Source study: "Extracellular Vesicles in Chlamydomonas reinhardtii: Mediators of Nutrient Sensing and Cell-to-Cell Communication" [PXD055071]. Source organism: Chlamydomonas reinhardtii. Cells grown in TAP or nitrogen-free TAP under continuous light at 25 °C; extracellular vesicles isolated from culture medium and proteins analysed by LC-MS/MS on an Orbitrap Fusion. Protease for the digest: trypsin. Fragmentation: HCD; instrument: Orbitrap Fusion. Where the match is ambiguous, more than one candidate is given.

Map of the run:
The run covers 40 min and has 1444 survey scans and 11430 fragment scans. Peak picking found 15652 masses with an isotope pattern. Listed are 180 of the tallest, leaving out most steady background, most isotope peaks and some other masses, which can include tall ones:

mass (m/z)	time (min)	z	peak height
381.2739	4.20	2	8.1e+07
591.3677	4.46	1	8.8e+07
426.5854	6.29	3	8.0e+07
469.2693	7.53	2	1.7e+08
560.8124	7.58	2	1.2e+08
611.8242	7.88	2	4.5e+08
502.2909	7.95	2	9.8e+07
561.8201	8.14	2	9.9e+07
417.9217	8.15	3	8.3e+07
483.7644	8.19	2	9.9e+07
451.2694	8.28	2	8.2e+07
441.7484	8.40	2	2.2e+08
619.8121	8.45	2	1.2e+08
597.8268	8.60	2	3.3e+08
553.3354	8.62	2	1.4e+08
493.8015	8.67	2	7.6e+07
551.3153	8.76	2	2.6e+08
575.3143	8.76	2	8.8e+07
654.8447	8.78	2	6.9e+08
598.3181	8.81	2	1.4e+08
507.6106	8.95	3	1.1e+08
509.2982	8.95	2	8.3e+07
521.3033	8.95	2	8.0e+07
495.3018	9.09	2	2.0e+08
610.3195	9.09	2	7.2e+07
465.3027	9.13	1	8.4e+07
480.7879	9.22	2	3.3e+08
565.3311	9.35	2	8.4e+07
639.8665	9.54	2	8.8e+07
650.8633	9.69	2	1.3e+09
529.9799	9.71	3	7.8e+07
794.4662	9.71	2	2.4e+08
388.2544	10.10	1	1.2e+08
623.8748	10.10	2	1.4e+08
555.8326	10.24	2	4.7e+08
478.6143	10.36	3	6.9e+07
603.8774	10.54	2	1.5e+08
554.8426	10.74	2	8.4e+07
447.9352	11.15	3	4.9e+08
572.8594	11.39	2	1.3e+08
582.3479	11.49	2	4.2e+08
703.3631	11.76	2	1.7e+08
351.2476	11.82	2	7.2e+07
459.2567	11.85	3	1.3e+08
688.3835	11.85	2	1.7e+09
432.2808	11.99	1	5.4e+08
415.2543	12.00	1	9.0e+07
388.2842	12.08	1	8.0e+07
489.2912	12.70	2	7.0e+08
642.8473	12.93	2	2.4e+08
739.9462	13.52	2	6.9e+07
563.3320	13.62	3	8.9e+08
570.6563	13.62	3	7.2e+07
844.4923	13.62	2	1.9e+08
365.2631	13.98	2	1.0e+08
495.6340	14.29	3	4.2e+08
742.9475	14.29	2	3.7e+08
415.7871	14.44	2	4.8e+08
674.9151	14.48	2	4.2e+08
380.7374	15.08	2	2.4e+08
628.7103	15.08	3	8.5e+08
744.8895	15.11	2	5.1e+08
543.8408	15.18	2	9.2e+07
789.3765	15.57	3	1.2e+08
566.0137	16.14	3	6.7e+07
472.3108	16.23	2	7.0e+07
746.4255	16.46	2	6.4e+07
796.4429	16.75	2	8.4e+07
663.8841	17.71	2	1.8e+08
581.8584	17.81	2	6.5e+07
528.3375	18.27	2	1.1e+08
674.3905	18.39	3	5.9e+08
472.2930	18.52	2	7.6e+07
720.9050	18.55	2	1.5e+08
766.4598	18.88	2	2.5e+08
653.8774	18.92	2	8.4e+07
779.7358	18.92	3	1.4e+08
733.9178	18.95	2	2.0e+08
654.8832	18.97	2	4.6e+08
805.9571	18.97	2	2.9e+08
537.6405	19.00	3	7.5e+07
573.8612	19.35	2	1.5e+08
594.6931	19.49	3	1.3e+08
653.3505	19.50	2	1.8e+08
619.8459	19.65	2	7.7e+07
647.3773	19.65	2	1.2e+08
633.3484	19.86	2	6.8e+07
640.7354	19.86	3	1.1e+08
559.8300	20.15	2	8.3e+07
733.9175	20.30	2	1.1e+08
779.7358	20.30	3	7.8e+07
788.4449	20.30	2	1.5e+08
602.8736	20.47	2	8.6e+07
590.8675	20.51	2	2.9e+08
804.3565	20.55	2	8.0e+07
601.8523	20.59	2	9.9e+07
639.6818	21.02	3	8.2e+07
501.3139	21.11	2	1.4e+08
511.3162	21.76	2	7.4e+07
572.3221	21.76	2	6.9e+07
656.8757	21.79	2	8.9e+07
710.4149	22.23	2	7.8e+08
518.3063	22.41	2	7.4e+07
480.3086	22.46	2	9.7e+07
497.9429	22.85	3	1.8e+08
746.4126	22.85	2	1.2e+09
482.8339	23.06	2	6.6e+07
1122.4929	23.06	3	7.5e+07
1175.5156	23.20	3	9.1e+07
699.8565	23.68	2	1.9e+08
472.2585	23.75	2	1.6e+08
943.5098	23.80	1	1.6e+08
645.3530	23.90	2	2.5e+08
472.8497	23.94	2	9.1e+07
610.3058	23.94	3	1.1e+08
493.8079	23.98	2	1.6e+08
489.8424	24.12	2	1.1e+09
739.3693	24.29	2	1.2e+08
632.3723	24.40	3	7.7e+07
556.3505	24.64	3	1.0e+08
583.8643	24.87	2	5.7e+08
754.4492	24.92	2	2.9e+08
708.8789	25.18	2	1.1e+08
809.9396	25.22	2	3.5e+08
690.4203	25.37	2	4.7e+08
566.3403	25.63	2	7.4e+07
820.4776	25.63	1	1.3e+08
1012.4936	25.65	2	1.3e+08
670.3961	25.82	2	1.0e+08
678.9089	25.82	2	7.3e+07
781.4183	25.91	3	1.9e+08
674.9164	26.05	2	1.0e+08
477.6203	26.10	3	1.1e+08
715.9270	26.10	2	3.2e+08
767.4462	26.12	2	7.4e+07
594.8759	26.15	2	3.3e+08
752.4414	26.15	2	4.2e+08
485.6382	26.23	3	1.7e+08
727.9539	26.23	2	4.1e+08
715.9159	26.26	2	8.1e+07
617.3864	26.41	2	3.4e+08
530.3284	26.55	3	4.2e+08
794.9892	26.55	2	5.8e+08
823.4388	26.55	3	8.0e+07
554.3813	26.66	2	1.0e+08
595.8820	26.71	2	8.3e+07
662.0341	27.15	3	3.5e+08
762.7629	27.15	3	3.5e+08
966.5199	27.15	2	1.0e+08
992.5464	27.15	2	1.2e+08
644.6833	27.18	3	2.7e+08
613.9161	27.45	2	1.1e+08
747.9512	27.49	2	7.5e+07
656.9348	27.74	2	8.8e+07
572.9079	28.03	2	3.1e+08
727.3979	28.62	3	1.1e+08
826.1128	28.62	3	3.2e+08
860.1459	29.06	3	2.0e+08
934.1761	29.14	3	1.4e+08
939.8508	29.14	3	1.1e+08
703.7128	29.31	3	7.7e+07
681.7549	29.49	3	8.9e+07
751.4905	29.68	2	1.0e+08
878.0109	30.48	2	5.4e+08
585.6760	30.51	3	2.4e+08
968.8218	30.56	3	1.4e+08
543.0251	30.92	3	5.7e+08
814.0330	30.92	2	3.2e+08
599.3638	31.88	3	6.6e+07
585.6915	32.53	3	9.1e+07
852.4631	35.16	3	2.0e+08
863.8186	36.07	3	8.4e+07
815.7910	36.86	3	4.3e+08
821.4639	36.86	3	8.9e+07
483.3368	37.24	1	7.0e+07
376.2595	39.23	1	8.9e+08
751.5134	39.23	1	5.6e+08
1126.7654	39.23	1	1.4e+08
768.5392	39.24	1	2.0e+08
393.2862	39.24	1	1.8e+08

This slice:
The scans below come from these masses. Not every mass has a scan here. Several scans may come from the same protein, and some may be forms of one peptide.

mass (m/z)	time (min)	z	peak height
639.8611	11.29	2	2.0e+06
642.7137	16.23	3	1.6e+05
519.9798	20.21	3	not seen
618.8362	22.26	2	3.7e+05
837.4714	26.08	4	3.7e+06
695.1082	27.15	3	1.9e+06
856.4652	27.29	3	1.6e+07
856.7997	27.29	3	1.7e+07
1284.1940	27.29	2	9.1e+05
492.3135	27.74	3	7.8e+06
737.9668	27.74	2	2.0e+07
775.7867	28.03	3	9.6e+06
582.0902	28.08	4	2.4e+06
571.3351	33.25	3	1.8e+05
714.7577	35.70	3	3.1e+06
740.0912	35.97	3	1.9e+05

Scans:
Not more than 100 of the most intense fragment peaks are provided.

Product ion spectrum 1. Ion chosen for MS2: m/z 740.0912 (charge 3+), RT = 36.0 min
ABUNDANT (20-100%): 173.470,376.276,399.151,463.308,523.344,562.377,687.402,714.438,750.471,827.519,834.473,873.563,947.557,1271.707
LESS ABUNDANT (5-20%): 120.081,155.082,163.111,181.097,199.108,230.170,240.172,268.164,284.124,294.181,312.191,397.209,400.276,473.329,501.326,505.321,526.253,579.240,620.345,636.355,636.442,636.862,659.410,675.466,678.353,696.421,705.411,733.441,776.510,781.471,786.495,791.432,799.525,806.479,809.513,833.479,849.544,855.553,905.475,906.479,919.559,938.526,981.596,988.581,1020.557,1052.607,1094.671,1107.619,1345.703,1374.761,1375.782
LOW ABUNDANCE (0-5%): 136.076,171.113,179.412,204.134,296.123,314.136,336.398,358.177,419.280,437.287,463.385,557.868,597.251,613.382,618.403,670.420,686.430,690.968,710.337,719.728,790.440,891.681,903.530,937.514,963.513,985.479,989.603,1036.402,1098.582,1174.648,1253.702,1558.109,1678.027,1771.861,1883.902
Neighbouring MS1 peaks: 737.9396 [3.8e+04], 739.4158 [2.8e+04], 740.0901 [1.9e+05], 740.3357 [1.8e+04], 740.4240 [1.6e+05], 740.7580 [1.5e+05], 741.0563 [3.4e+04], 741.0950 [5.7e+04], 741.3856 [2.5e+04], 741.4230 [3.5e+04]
Rank 1: (tmt)-GLTWFIPGEDPTLVSK(tmt) - 99%
Source protein: AAA+ ATPase domain-containing protein (CHLRE_17g720050v5, A8J6C7)
Peak labels: 120.081 = Imm-F | 155.082 = int(PG) | 171.113 = int(PT-CO) | 181.097 = int(PT-H2O) | 199.108 = int(PT) | 230.170 = tag ion | 268.164 = int(IPG) | 284.124 = int(PGE) | 294.181 = int(PTL-H2O) | 296.123 = int(DPT-H2O) | 312.191 = int(PTL) | 314.136 = int(DPT) | 376.276 = y1 | 397.209 = int(IPGE) | 399.151 = int(PGED) | 400.276 = b2 | 437.287 = y6++ | 463.308 = y2 | 473.329 = a3 | 501.326 = b3 | 562.377 = y3 | 597.251 = int(PGEDPT) | 636.355 = y10++ | 636.862 = y10++ M+1 | 659.410 = a4 | 675.466 = y4 | 687.402 = b4 | 776.510 = y5 | 806.479 = a5 | 834.473 = b5 | 855.553 = y6-H2O | 873.563 = y6 | 919.559 = a6 | 947.557 = b6 | 988.581 = y7 | 1174.648 = y9 | 1253.702 = y10-H2O | 1271.707 = y10 | 1345.703 = b10

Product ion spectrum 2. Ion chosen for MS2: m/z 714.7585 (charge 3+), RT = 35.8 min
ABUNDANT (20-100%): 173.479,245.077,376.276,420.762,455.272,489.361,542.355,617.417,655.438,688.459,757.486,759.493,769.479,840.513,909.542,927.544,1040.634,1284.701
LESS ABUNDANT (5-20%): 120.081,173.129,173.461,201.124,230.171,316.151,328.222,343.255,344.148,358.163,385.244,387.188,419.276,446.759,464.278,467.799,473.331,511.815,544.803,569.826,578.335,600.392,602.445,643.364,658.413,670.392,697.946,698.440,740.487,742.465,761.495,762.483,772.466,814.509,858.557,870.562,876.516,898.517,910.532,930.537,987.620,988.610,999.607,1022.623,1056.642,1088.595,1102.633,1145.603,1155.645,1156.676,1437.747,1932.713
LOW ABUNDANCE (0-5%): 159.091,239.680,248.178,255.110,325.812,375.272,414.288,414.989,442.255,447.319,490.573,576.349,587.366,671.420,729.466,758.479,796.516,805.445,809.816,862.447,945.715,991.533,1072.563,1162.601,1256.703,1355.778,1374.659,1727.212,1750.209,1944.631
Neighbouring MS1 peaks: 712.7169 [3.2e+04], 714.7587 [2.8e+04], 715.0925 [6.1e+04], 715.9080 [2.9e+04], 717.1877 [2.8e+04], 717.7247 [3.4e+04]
Rank 1: (tmt)-IAQLNASIDEVAAQLK(tmt) - 99%
Source protein: Uncharacterized protein (CHLRE_06g278195v5, A8J906)
Peak labels: 173.129 = int(SI-CO) | 201.124 = int(SI) | 230.171 = tag ion | 245.077 = int(DE) | 316.151 = int(SID) | 343.255 = b1 | 344.148 = int(DEV) | 358.163 = int(IDE) | 376.276 = y1 | 387.188 = int(ASID) | 414.288 = b2 | 489.361 = y2 | 542.355 = b3 | 600.392 = y3-NH3 | 617.417 = y3 | 643.364 = y10-NH3++ | 655.438 = b4 | 671.420 = y4-NH3 | 688.459 = y4 | 742.465 = y5-NH3 | 759.493 = y5 | 769.479 = b5 | 840.513 = b6 | 858.557 = y6 | 909.542 = b7-H2O | 910.532 = b7-NH3 | 927.544 = b7 | 987.620 = y7 | 1022.623 = b8-H2O | 1040.634 = b8 | 1102.633 = y8 | 1155.645 = b9 | 1256.703 = a10 | 1284.701 = b10 | 1355.778 = y11-H2O
Probably co-isolated: (tmt)-LPFAVIEGPDGGC(cam)LIK(tmt), charge 3, m/z 715.41; its peaks: 602.445 = y3 | 658.413 = b4 | 757.486 = b5 | 870.562 = b6 | 876.516 = y6 | 999.607 = b7 | 1088.595 = y8

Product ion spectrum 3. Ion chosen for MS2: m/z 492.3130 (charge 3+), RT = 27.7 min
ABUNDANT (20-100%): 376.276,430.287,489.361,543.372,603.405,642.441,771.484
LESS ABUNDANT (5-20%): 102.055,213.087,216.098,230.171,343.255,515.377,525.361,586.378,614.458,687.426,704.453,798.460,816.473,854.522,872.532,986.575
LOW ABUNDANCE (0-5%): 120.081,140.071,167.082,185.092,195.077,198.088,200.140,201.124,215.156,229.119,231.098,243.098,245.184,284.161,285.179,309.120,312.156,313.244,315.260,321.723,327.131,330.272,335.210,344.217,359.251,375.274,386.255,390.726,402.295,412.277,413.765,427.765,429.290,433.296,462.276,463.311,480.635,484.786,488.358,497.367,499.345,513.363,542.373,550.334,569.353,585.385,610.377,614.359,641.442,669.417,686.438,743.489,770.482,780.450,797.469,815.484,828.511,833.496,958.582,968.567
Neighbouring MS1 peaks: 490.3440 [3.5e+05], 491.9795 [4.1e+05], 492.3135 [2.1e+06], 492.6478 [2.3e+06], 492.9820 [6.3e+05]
Rank 1: (tmt)-LSLVETNLK(tmt) - 99%
Source protein: Uncharacterized protein (CHLRE_12g488450v5, A8ILD5)
Peak labels: 102.055 = Imm-E | 198.088 = int(TN-H2O) | 201.124 = int(SL) | 213.087 = int(ET-H2O) | 216.098 = int(TN) | 229.119 = int(VE) | 230.171 = tag ion | 231.098 = int(ET) | 245.184 = y2++ | 315.260 = a1 | 343.255 = b1 | 344.217 = y4-NH3++ | 359.251 = y1-NH3 | 376.276 = y1 | 402.295 = a2 | 412.277 = b2-H2O | 430.287 = b2 | 489.361 = y2 | 515.377 = a3 | 525.361 = b3-H2O | 543.372 = b3 | 586.378 = y3-NH3 | 603.405 = y3 | 642.441 = b4 | 686.438 = y4-H2O | 687.426 = y4-NH3 | 704.453 = y4 | 743.489 = a5 | 771.484 = b5 | 815.484 = y5-H2O | 816.473 = y5-NH3 | 833.496 = y5 | 854.522 = b6-H2O | 872.532 = b6 | 958.582 = a7 | 968.567 = b7-H2O | 986.575 = b7

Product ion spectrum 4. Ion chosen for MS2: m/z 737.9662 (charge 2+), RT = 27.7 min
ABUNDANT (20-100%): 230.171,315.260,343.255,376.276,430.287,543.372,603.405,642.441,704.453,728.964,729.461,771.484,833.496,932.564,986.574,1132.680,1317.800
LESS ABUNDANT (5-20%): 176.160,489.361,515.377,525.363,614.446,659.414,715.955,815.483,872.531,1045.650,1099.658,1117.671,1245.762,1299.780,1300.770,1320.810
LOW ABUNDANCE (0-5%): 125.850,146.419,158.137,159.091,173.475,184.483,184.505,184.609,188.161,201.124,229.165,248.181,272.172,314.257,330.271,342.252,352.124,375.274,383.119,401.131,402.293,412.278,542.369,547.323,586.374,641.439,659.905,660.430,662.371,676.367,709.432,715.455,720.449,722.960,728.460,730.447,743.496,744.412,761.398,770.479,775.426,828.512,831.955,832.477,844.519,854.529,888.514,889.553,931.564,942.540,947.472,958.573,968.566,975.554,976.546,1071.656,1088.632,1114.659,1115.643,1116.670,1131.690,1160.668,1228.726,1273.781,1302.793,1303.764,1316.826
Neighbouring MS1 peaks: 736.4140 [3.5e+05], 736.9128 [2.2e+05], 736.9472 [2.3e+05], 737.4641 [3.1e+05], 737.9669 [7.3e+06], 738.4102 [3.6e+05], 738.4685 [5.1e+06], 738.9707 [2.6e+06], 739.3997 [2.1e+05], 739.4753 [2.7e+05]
Same neutral mass as scan 3, at another charge and at about the same time. Shared peaks include scan 3's b5, b6, b7, y1, y2, y3, y4 and y5.
Rank 1: (tmt)-LSLVETNLK(tmt) - 99%
Source protein: Uncharacterized protein (CHLRE_12g488450v5, A8ILD5)
Peak labels: 201.124 = int(SL) | 230.171 = tag ion | 315.260 = a1 | 343.255 = b1 | 376.276 = y1 | 402.293 = a2 | 412.278 = b2-H2O | 430.287 = b2 | 489.361 = y2 | 515.377 = a3 | 525.363 = b3-H2O | 543.372 = b3 | 586.374 = y3-NH3 | 603.405 = y3 | 614.446 = a4 | 642.441 = b4 | 704.453 = y4 | 728.964 = parent-H2O++ | 729.461 = parent-NH3++ | 771.484 = b5 | 815.483 = y5-H2O | 833.496 = y5 | 854.529 = b6-H2O | 872.531 = b6 | 932.564 = y6 | 968.566 = b7-H2O | 986.574 = b7 | 1045.650 = y7 | 1099.658 = b8 | 1132.680 = y8

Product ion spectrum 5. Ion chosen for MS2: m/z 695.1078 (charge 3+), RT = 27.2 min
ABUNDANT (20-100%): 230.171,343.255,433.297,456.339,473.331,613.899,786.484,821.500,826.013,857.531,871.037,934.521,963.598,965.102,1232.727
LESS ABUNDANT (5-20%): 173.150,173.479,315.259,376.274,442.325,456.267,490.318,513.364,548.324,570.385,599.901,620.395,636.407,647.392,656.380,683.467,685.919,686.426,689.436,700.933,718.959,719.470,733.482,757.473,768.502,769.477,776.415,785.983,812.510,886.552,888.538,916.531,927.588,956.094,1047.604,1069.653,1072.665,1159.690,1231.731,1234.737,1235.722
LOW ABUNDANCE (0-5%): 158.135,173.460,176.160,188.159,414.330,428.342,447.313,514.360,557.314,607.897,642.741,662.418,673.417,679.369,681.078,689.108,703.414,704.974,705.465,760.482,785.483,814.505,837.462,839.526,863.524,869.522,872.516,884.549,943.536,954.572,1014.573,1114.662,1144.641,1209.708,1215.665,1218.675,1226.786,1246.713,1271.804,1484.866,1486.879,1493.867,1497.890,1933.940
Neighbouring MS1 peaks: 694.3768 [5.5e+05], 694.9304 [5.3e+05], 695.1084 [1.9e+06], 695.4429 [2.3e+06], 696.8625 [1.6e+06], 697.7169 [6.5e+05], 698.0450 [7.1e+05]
Rank 1: (tmt)-IVAGLEGK(tmt)PLVDGK(tmt) - 99%
Source protein: AAA+ ATPase domain-containing protein (CHLRE_17g720050v5, A8J6C7)
Peak labels: 230.171 = tag ion | 315.259 = a1 | 343.255 = b1 | 376.274 = y1 | 414.330 = a2 | 433.297 = y2 | 442.325 = b2 | 513.364 = b3 | 548.324 = y3 | 570.385 = b4 | 607.897 = y7++ | 613.899 = b8++ | 636.407 = y8++ | 647.392 = y4 | 662.418 = b9++ | 683.467 = b5 | 689.108 = parent-H2O+++ | 689.436 = parent-NH3+++ | 700.933 = y9++ | 718.959 = b10++ | 757.473 = y10++ | 760.482 = y5 | 768.502 = b11++ | 785.983 = y11++ | 786.484 = y11++ M+1 | 812.510 = b6 | 821.500 = y12++ | 826.013 = b12++ | 839.526 = y6-H2O | 857.531 = y6 | 869.522 = b7 | 871.037 = y13++ | 1226.786 = b8 | 1271.804 = y8

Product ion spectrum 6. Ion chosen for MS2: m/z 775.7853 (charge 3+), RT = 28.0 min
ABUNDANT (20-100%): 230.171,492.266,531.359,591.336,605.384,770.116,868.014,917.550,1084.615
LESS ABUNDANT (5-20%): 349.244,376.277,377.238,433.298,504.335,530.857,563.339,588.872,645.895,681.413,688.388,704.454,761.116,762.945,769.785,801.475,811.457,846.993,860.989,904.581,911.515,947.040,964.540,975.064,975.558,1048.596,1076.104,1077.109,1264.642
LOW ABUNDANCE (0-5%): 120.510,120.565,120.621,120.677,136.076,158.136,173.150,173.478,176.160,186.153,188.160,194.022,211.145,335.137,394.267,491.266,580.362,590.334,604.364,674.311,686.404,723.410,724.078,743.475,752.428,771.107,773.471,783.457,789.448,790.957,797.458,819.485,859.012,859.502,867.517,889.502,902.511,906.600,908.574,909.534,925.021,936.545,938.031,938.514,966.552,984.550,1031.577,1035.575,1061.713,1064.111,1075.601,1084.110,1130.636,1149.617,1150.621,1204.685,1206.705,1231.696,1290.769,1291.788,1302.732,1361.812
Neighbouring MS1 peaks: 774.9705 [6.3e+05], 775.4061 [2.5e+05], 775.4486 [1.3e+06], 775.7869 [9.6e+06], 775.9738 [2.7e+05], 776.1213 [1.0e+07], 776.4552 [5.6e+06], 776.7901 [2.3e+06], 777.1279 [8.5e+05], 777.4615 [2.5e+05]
Rank 1: (tmt)-FDVPLYANDK(tmt)VTAGK(tmt) - 99%
Source protein: Hydroxyproline-rich cell wall protein (CHLRE_16g693601v5, A0A2K3CSD6)
Peak labels: 136.076 = Imm-Y | 211.145 = int(PL) | 230.171 = tag ion | 349.244 = a1 | 376.277 = y1 | 377.238 = b1 | 433.298 = y2 | 492.266 = b2 | 504.335 = y3 | 531.359 = y6++ | 563.339 = a3 | 580.362 = y7-NH3++ | 588.872 = y7++ | 591.336 = b3 | 605.384 = y4 | 645.895 = y8++ | 674.311 = int(PLYAND) | 681.413 = y9++ | 686.404 = int(NDK(tmt)V) | 688.388 = b4 | 704.454 = y5 | 762.945 = y10++ | 769.785 = parent-H2O+++ | 770.116 = parent-NH3+++ | 783.457 = b5-H2O | 801.475 = b5 | 811.457 = b10++ | 819.485 = y11++ | 859.012 = y12-H2O++ | 859.502 = y12-NH3++ | 860.989 = b11++ | 868.014 = y12++ | 902.511 = b12-H2O++ | 911.515 = b12++ | 917.550 = y13++ | 936.545 = a6 | 938.031 = b13-H2O++ | 938.514 = b13-NH3++ | 947.040 = b13++ | 964.540 = b6 | 975.064 = y14++ | 975.558 = y14++ M+1 | 1035.575 = b7 | 1061.713 = y6 | 1149.617 = b8 | 1150.621 = b8 M+1 | 1264.642 = b9 | 1361.812 = y9

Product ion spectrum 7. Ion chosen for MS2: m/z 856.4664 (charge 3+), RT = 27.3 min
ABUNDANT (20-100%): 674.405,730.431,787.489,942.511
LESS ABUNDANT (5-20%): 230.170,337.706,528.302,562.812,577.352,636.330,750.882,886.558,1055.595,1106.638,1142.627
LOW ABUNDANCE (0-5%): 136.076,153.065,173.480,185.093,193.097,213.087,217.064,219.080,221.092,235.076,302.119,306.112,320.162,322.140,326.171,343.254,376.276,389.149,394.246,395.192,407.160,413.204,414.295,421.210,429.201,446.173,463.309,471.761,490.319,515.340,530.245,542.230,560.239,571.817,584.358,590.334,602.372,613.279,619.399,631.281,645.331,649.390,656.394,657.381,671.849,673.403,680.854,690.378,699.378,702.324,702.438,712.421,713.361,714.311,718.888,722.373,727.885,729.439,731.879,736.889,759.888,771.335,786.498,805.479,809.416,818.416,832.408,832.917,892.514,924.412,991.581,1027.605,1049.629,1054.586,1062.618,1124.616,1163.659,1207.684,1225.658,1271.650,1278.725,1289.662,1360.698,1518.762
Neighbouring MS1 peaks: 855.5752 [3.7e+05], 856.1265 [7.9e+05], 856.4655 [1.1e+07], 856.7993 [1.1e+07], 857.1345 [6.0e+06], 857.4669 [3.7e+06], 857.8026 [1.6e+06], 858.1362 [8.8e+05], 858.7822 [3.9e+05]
Rank 1: (tmt)-LATSQPDLSM(ox)ATGYVIPSNK(tmt) - 99%
Source protein: Hydroxyproline-rich cell wall protein (CHLRE_16g693601v5, A0A2K3CSD6)
Peak labels: 136.076 = Imm-Y | 185.093 = int(PS) | 193.097 = int(GY-CO) | 213.087 = int(PD) | 217.064 = int(SM(ox)-H2O) | 219.080 = int(M(ox)A) | 221.092 = int(GY) | 230.170 = tag ion | 235.076 = int(SM(ox)) | 306.112 = int(SM(ox)A) | 320.162 = int(GYV) | 322.140 = int(TGY) | 326.171 = int(PDL) | 337.706 = y4++ | 343.254 = b1 | 376.276 = y1 | 394.246 = y5++ | 407.160 = int(SM(ox)AT) | 413.204 = int(PDLS) | 414.295 = b2 | 421.210 = int(TGYV) | 490.319 = y2 | 515.340 = b3 | 560.239 = int(PDLSM(ox)) | 577.352 = y3 | 584.358 = b4-H2O | 602.372 = b4 | 631.281 = int(PDLSM(ox)A) | 656.394 = y4-H2O | 657.381 = y4-NH3 | 674.405 = y4 | 702.438 = a5 | 712.421 = b5-H2O | 730.431 = b5 | 787.489 = y5 | 886.558 = y6 | 942.511 = b7 | 1027.605 = a8 | 1049.629 = y7 | 1055.595 = b8 | 1106.638 = y8 | 1124.616 = b9-H2O | 1142.627 = b9 | 1207.684 = y9 | 1225.658 = b10-CH4SO | 1271.650 = b10-H2O | 1278.725 = y10 | 1289.662 = b10 | 1360.698 = b11 | 1518.762 = b13

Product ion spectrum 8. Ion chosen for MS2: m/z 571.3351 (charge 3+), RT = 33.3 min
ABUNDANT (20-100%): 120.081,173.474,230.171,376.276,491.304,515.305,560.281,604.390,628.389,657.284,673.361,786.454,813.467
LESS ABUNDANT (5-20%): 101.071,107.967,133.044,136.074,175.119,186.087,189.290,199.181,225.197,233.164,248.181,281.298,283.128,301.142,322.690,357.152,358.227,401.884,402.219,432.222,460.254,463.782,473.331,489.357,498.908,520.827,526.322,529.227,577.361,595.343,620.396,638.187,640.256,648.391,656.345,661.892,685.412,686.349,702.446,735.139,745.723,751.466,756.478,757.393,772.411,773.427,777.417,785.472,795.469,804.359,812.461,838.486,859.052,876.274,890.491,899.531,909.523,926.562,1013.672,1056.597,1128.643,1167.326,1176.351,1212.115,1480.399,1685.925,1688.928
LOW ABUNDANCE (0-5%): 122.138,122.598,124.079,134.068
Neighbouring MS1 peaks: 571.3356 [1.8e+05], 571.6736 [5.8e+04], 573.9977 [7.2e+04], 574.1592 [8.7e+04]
Rank 1: (tmt)-GDLIGQILLQQER - 99%
Source protein: Thioredoxin domain-containing protein (CHLRE_14g624201v5, A0A2K3CY77)
Peak labels: 101.071 = Imm-Q | 175.119 = y1 | 230.171 = tag ion | 402.219 = b2 | 432.222 = y3 | 515.305 = b3 | 560.281 = y4 | 628.389 = b4 | 656.345 = y5-NH3 | 673.361 = y5 | 685.412 = b5 | 785.472 = a6 | 786.454 = y6 | 795.469 = b6-H2O | 813.467 = b6 | 899.531 = y7 | 909.523 = b7-NH3 | 926.562 = b7

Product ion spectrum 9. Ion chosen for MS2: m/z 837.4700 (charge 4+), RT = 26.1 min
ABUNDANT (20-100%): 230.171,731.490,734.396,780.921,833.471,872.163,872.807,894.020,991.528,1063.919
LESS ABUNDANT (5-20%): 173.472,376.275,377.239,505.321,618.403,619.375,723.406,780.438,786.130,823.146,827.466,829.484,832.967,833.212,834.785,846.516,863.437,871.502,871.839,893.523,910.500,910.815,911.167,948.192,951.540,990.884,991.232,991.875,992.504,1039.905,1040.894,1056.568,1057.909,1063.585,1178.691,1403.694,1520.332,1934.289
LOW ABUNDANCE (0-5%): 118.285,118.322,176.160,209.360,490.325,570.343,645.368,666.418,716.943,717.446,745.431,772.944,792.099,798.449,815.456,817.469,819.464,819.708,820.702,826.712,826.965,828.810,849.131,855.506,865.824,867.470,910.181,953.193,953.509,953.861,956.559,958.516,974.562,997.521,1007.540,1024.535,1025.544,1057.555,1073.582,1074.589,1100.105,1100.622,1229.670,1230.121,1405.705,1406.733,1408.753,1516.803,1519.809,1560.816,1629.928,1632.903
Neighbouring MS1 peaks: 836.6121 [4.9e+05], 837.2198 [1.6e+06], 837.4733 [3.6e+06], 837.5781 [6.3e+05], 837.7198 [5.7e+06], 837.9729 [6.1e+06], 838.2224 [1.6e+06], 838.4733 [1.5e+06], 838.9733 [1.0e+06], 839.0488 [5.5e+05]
Rank 1: (tmt)-FLEDEQPK(tmt)DPEQTK(tmt)QDLIEK(tmt) - 99%
Source protein: Uncharacterized protein (CHLRE_06g278195v5, A8J906)
Peak labels: 230.171 = tag ion | 376.275 = y1 | 377.239 = b1 | 490.325 = b2 | 505.321 = y2 | 570.343 = int(PK(tmt)D) | 618.403 = y3 | 619.375 = b3 | 666.418 = y7++ | 716.943 = y8++ | 717.446 = y8++ M+1 | 723.406 = b8++ | 731.490 = y4 | 734.396 = b4 | 780.921 = b9++ | 786.130 = y14+++ | 828.810 = y15+++ | 829.484 = y5-NH3 | 832.967 = parent-H2O++++ | 833.212 = parent-NH3++++ | 846.516 = y5 | 863.437 = b5 | 871.839 = y16+++ | 872.807 = b16+++ | 894.020 = y11++ | 910.181 = y17+++ | 910.500 = b17+++ | 948.192 = b18+++ | 951.540 = y12++ | 953.193 = y18+++ | 956.559 = y6-H2O | 974.562 = y6 | 990.884 = y19+++ | 1178.691 = y14++ | 1560.816 = b9

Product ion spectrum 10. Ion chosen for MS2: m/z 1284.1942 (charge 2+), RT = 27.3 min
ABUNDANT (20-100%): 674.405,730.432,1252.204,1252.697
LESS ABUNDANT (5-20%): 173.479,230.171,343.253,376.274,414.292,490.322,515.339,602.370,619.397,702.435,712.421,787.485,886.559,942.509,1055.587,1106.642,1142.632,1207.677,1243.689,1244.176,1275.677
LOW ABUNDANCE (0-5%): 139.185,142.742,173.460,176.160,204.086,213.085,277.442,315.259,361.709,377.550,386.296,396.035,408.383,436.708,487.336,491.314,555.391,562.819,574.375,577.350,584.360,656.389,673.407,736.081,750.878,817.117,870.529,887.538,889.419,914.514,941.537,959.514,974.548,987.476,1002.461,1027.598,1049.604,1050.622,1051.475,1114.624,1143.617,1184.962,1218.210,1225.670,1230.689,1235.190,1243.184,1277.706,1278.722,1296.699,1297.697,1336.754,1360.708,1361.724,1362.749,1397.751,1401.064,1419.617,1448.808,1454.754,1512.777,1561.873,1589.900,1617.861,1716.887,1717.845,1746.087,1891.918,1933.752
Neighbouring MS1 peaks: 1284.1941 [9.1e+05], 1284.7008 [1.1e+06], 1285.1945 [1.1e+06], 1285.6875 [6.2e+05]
The same neutral mass as scan 7, in a different charge state and at about the same time. Shared peaks include that scan's y2, y3, y4, y5, y6, y8, y9 and y10.
Rank 1: (tmt)-LATSQPDLSM(ox)ATGYVIPSNK(tmt) - 99%
Source protein: Hydroxyproline-rich cell wall protein (CHLRE_16g693601v5, A0A2K3CSD6)
Peak labels: 213.085 = int(PD) | 230.171 = tag ion | 315.259 = a1 | 343.253 = b1 | 376.274 = y1 | 386.296 = a2 | 414.292 = b2 | 487.336 = a3 | 490.322 = y2 | 515.339 = b3 | 574.375 = a4 | 577.350 = y3 | 584.360 = b4-H2O | 602.370 = b4 | 656.389 = y4-H2O | 674.405 = y4 | 702.435 = a5 | 712.421 = b5-H2O | 730.432 = b5 | 787.485 = y5 | 886.559 = y6 | 914.514 = a7 | 942.509 = b7 | 1027.598 = a8 | 1049.604 = y7 | 1055.587 = b8 | 1106.642 = y8 | 1114.624 = a9 | 1142.632 = b9 | 1207.677 = y9 | 1275.677 = parent-NH3++ | 1278.722 = y10 | 1296.699 = b11-CH4SO | 1297.697 = b11-CH4SO M+1 | 1360.708 = b11 | 1397.751 = b12-CH4SO | 1512.777 = y12 | 1561.873 = y13-CH4SO

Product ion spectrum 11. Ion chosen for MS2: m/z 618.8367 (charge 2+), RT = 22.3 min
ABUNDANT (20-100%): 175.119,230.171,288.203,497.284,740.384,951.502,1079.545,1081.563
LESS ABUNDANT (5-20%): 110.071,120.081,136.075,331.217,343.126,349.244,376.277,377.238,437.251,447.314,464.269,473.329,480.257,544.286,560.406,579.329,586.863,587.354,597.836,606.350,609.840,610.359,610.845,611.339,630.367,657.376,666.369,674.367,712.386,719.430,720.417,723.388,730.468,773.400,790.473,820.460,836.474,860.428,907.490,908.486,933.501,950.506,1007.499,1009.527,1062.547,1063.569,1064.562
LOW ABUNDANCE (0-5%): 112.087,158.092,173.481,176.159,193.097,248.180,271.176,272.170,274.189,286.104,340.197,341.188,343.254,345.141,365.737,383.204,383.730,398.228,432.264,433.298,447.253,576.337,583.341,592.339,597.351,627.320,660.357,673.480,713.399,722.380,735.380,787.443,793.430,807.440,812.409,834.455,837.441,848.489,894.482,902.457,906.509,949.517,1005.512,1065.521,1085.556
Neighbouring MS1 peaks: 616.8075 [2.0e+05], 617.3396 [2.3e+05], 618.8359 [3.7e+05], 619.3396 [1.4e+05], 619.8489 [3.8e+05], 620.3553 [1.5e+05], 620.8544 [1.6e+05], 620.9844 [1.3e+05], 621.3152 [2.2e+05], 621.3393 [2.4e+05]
Rank 1: (tmt)-FSFEPPAGR - 80%; something unlisted - 20%
Source protein: Uncharacterized protein (CHLRE_01g025400v5, A0A2K3E6E5), if the peptide is right
Peak labels: 112.087 = Imm-R-NH3 | 120.081 = Imm-F | 158.092 = y1-NH3 | 175.119 = y1 | 230.171 = tag ion | 349.244 = a1 | 377.238 = b1 | 383.204 = y4-NH3 | 464.269 = b2 | 480.257 = y5-NH3 | 497.284 = y5 | 583.341 = a3 | 611.339 = b3 | 712.386 = a4 | 722.380 = b4-H2O | 740.384 = b4 | 773.400 = y7 | 837.441 = b5 | 860.428 = y8 | 1062.547 = b8

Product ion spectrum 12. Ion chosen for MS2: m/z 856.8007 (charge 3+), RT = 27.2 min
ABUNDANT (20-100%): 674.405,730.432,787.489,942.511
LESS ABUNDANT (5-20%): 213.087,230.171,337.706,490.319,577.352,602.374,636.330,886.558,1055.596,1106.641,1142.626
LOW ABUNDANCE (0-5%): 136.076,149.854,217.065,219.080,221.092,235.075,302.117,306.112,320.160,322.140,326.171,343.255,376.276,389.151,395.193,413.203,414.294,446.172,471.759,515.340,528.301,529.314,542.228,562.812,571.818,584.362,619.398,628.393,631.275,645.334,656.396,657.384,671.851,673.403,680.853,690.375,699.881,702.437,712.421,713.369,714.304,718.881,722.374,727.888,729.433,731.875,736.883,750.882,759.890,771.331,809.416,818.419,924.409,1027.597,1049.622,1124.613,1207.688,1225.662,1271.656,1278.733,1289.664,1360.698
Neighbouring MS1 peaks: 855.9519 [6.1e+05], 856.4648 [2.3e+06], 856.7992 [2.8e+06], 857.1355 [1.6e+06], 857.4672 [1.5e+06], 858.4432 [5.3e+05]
Rank 1: (tmt)-LATSQPDLSM(ox)ATGYVIPSNK(tmt) as its M+1 isotope - 99%
Source protein: Hydroxyproline-rich cell wall protein (CHLRE_16g693601v5, A0A2K3CSD6)
Peak labels: 136.076 = Imm-Y | 213.087 = int(PD) | 217.065 = int(SM(ox)-H2O) | 219.080 = int(M(ox)A) | 221.092 = int(GY) | 230.171 = tag ion | 235.075 = int(SM(ox)) | 306.112 = int(SM(ox)A) | 320.160 = int(GYV) | 322.140 = int(TGY) | 326.171 = int(PDL) | 337.706 = y4++ | 343.255 = b1 | 376.276 = y1 | 413.203 = int(PDLS) | 414.294 = b2 | 490.319 = y2 | 515.340 = b3 | 577.352 = y3 | 584.362 = b4-H2O | 602.374 = b4 | 631.275 = int(PDLSM(ox)A) | 656.396 = y4-H2O | 657.384 = y4-NH3 | 674.405 = y4 | 702.437 = a5 | 712.421 = b5-H2O | 730.432 = b5 | 787.489 = y5 | 886.558 = y6 | 942.511 = b7 | 1027.597 = a8 | 1049.622 = y7 | 1055.596 = b8 | 1106.641 = y8 | 1124.613 = b9-H2O | 1142.626 = b9 | 1207.688 = y9 | 1225.662 = b10-CH4SO | 1271.656 = b10-H2O | 1278.733 = y10 | 1289.664 = b10 | 1360.698 = b11

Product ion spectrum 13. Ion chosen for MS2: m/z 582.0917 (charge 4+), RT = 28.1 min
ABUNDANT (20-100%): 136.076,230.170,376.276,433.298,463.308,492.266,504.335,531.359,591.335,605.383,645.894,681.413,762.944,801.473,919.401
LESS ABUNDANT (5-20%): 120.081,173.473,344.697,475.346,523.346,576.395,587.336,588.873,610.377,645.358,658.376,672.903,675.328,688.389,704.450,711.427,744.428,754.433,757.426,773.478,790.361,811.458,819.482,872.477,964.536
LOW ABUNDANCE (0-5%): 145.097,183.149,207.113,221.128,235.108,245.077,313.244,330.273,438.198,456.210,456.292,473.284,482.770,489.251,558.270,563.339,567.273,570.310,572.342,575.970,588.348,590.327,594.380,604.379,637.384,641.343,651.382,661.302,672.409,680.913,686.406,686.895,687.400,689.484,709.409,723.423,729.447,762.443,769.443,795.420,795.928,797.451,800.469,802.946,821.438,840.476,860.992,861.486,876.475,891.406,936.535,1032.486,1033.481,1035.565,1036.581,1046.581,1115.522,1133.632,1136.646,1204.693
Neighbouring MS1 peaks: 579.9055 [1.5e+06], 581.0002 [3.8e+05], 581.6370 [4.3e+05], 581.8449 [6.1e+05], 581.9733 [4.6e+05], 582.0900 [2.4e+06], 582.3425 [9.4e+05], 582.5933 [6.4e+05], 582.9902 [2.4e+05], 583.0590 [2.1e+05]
Same neutral mass as scan 6, in a different charge state and at about the same time. Shared peaks include that scan's y4, y5, y6++, y7++, y8++, y9++, y10++ and y11++.
Rank 1: (tmt)-FDVPLYANDK(tmt)VTAGK(tmt) - 99%
Source protein: Hydroxyproline-rich cell wall protein (CHLRE_16g693601v5, A0A2K3CSD6)
Peak labels: 120.081 = Imm-F | 136.076 = Imm-Y | 207.113 = int(YA-CO) | 230.170 = tag ion | 235.108 = int(YA) | 376.276 = y1 | 433.298 = y2 | 492.266 = b2 | 504.335 = y3 | 531.359 = y6++ | 563.339 = a3 | 587.336 = int(NDK(tmt)) | 588.873 = y7++ | 591.335 = b3 | 605.383 = y4 | 637.384 = y8-NH3++ | 645.894 = y8++ | 658.376 = int(ANDK(tmt)) | 672.409 = y9-H2O++ | 672.903 = y9-NH3++ | 681.413 = y9++ | 686.406 = int(NDK(tmt)V) | 688.389 = b4 | 704.450 = y5 | 754.433 = y10-NH3++ | 762.944 = y10++ | 773.478 = a5 | 801.473 = b5 | 802.946 = b10-NH3++ | 811.458 = b10++ | 819.482 = y11++ | 860.992 = b11++ | 936.535 = a6 | 964.536 = b6 | 1035.565 = b7

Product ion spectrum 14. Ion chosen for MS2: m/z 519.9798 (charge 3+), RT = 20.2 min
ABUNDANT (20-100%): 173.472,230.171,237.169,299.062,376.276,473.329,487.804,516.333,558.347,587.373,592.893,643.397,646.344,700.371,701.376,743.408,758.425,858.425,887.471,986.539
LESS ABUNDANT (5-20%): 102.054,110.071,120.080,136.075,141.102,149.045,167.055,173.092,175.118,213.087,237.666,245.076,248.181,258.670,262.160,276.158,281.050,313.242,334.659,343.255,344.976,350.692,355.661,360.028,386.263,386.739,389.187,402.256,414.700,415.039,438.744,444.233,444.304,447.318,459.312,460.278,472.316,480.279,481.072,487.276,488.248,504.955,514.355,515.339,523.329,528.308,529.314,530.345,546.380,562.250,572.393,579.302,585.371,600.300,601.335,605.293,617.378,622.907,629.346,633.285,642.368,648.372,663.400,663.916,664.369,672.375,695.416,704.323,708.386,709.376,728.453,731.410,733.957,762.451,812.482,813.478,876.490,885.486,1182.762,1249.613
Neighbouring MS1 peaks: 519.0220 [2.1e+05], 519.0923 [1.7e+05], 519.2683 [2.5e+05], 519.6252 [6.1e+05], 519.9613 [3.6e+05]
Rank 1: (tmt)-ATLQDEVVPK(tmt) - 99%
Source protein: ENTH domain-containing protein (CHLRE_09g393136v5, A0A2K3DEC1)
Peak labels: 102.054 = Imm-E | 230.171 = tag ion | 237.169 = y2++ | 376.276 = y1 | 402.256 = b2 | 473.329 = y2 | 515.339 = b3 | 572.393 = y3 | 643.397 = b4 | 758.425 = b5 | 887.471 = b6 | 986.539 = b7

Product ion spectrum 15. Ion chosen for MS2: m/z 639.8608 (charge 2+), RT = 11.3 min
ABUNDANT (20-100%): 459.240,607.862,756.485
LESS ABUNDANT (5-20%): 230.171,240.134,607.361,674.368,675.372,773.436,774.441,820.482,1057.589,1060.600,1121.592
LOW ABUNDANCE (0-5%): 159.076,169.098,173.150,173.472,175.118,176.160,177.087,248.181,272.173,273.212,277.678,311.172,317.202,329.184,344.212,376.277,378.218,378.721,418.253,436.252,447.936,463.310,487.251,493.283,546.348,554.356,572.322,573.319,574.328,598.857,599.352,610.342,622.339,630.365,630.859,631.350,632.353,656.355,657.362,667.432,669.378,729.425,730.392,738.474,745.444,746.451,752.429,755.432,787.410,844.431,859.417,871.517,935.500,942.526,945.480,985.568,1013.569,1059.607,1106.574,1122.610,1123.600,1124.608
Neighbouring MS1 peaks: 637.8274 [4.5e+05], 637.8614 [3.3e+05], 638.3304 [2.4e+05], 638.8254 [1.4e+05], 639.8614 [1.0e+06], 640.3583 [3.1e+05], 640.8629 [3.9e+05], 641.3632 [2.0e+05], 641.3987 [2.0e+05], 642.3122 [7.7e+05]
Rank 1: (tmt)-NDPIM(ox)SK(tmt) - 65%; something unlisted - 35%
Source protein: Peptidase M11 gametolysin domain-containing protein (CHLRE_06g278165v5, A0A2K3DP12), if the peptide is right
Peak labels: 230.171 = tag ion | 344.212 = b1 | 376.277 = y1 | 459.240 = b2 | 463.310 = y2 | 546.348 = y3-CH4SO | 607.862 = parent-CH4SO++ | 610.342 = y3 | 630.859 = parent-H2O++ | 631.350 = parent-NH3++ | 669.378 = b4 | 756.485 = y5-CH4SO | 820.482 = y5 | 935.500 = y6

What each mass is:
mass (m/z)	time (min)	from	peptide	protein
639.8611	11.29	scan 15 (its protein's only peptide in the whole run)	(tmt)-NDPIM(ox)SK(tmt) (uncertain)	Peptidase M11 gametolysin domain-containing protein (A0A2K3DP12), if the peptide is right (rests on one peptide)
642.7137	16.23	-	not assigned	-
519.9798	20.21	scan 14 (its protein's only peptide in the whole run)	(tmt)-ATLQDEVVPK(tmt)	ENTH domain-containing protein (A0A2K3DEC1) (rests on one peptide)
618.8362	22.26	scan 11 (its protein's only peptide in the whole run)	(tmt)-FSFEPPAGR (uncertain)	Uncharacterized protein (A0A2K3E6E5), if the peptide is right (rests on one peptide)
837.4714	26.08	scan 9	(tmt)-FLEDEQPK(tmt)DPEQTK(tmt)QDLIEK(tmt)	Uncharacterized protein (A8J906)
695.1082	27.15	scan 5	(tmt)-IVAGLEGK(tmt)PLVDGK(tmt)	AAA+ ATPase domain-containing protein (A8J6C7)
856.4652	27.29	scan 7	(tmt)-LATSQPDLSM(ox)ATGYVIPSNK(tmt)	Hydroxyproline-rich cell wall protein (A0A2K3CSD6)
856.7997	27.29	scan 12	(tmt)-LATSQPDLSM(ox)ATGYVIPSNK(tmt) as its M+1 isotope	Hydroxyproline-rich cell wall protein (A0A2K3CSD6)
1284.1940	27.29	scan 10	(tmt)-LATSQPDLSM(ox)ATGYVIPSNK(tmt)	Hydroxyproline-rich cell wall protein (A0A2K3CSD6)
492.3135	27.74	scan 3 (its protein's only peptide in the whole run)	(tmt)-LSLVETNLK(tmt)	Uncharacterized protein (A8ILD5) (rests on one peptide)
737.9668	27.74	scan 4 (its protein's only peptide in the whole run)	(tmt)-LSLVETNLK(tmt)	Uncharacterized protein (A8ILD5) (rests on one peptide)
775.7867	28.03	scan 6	(tmt)-FDVPLYANDK(tmt)VTAGK(tmt)	Hydroxyproline-rich cell wall protein (A0A2K3CSD6)
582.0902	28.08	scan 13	(tmt)-FDVPLYANDK(tmt)VTAGK(tmt)	Hydroxyproline-rich cell wall protein (A0A2K3CSD6)
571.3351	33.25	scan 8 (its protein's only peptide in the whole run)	(tmt)-GDLIGQILLQQER	Thioredoxin domain-containing protein (A0A2K3CY77) (rests on one peptide)
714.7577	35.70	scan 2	(tmt)-IAQLNASIDEVAAQLK(tmt)	Uncharacterized protein (A8J906)
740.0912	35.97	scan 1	(tmt)-GLTWFIPGEDPTLVSK(tmt)	AAA+ ATPase domain-containing protein (A8J6C7)

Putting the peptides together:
- Scans 1 and 5: 2 peptides of AAA+ ATPase domain-containing protein (CHLRE_17g720050v5, A8J6C7). These scans cover residues 456-469 and 507-522 of its 689 residues.
- Scans 2 and 9: 2 peptides of Uncharacterized protein (CHLRE_06g278195v5, A8J906). These scans cover residues 82-117 of its 130 residues.
- Scans 6, 7, 10, 12 and 13: 2 peptides of Hydroxyproline-rich cell wall protein (CHLRE_16g693601v5, A0A2K3CSD6). These scans cover residues 24-38 and 59-78 of its 393 residues.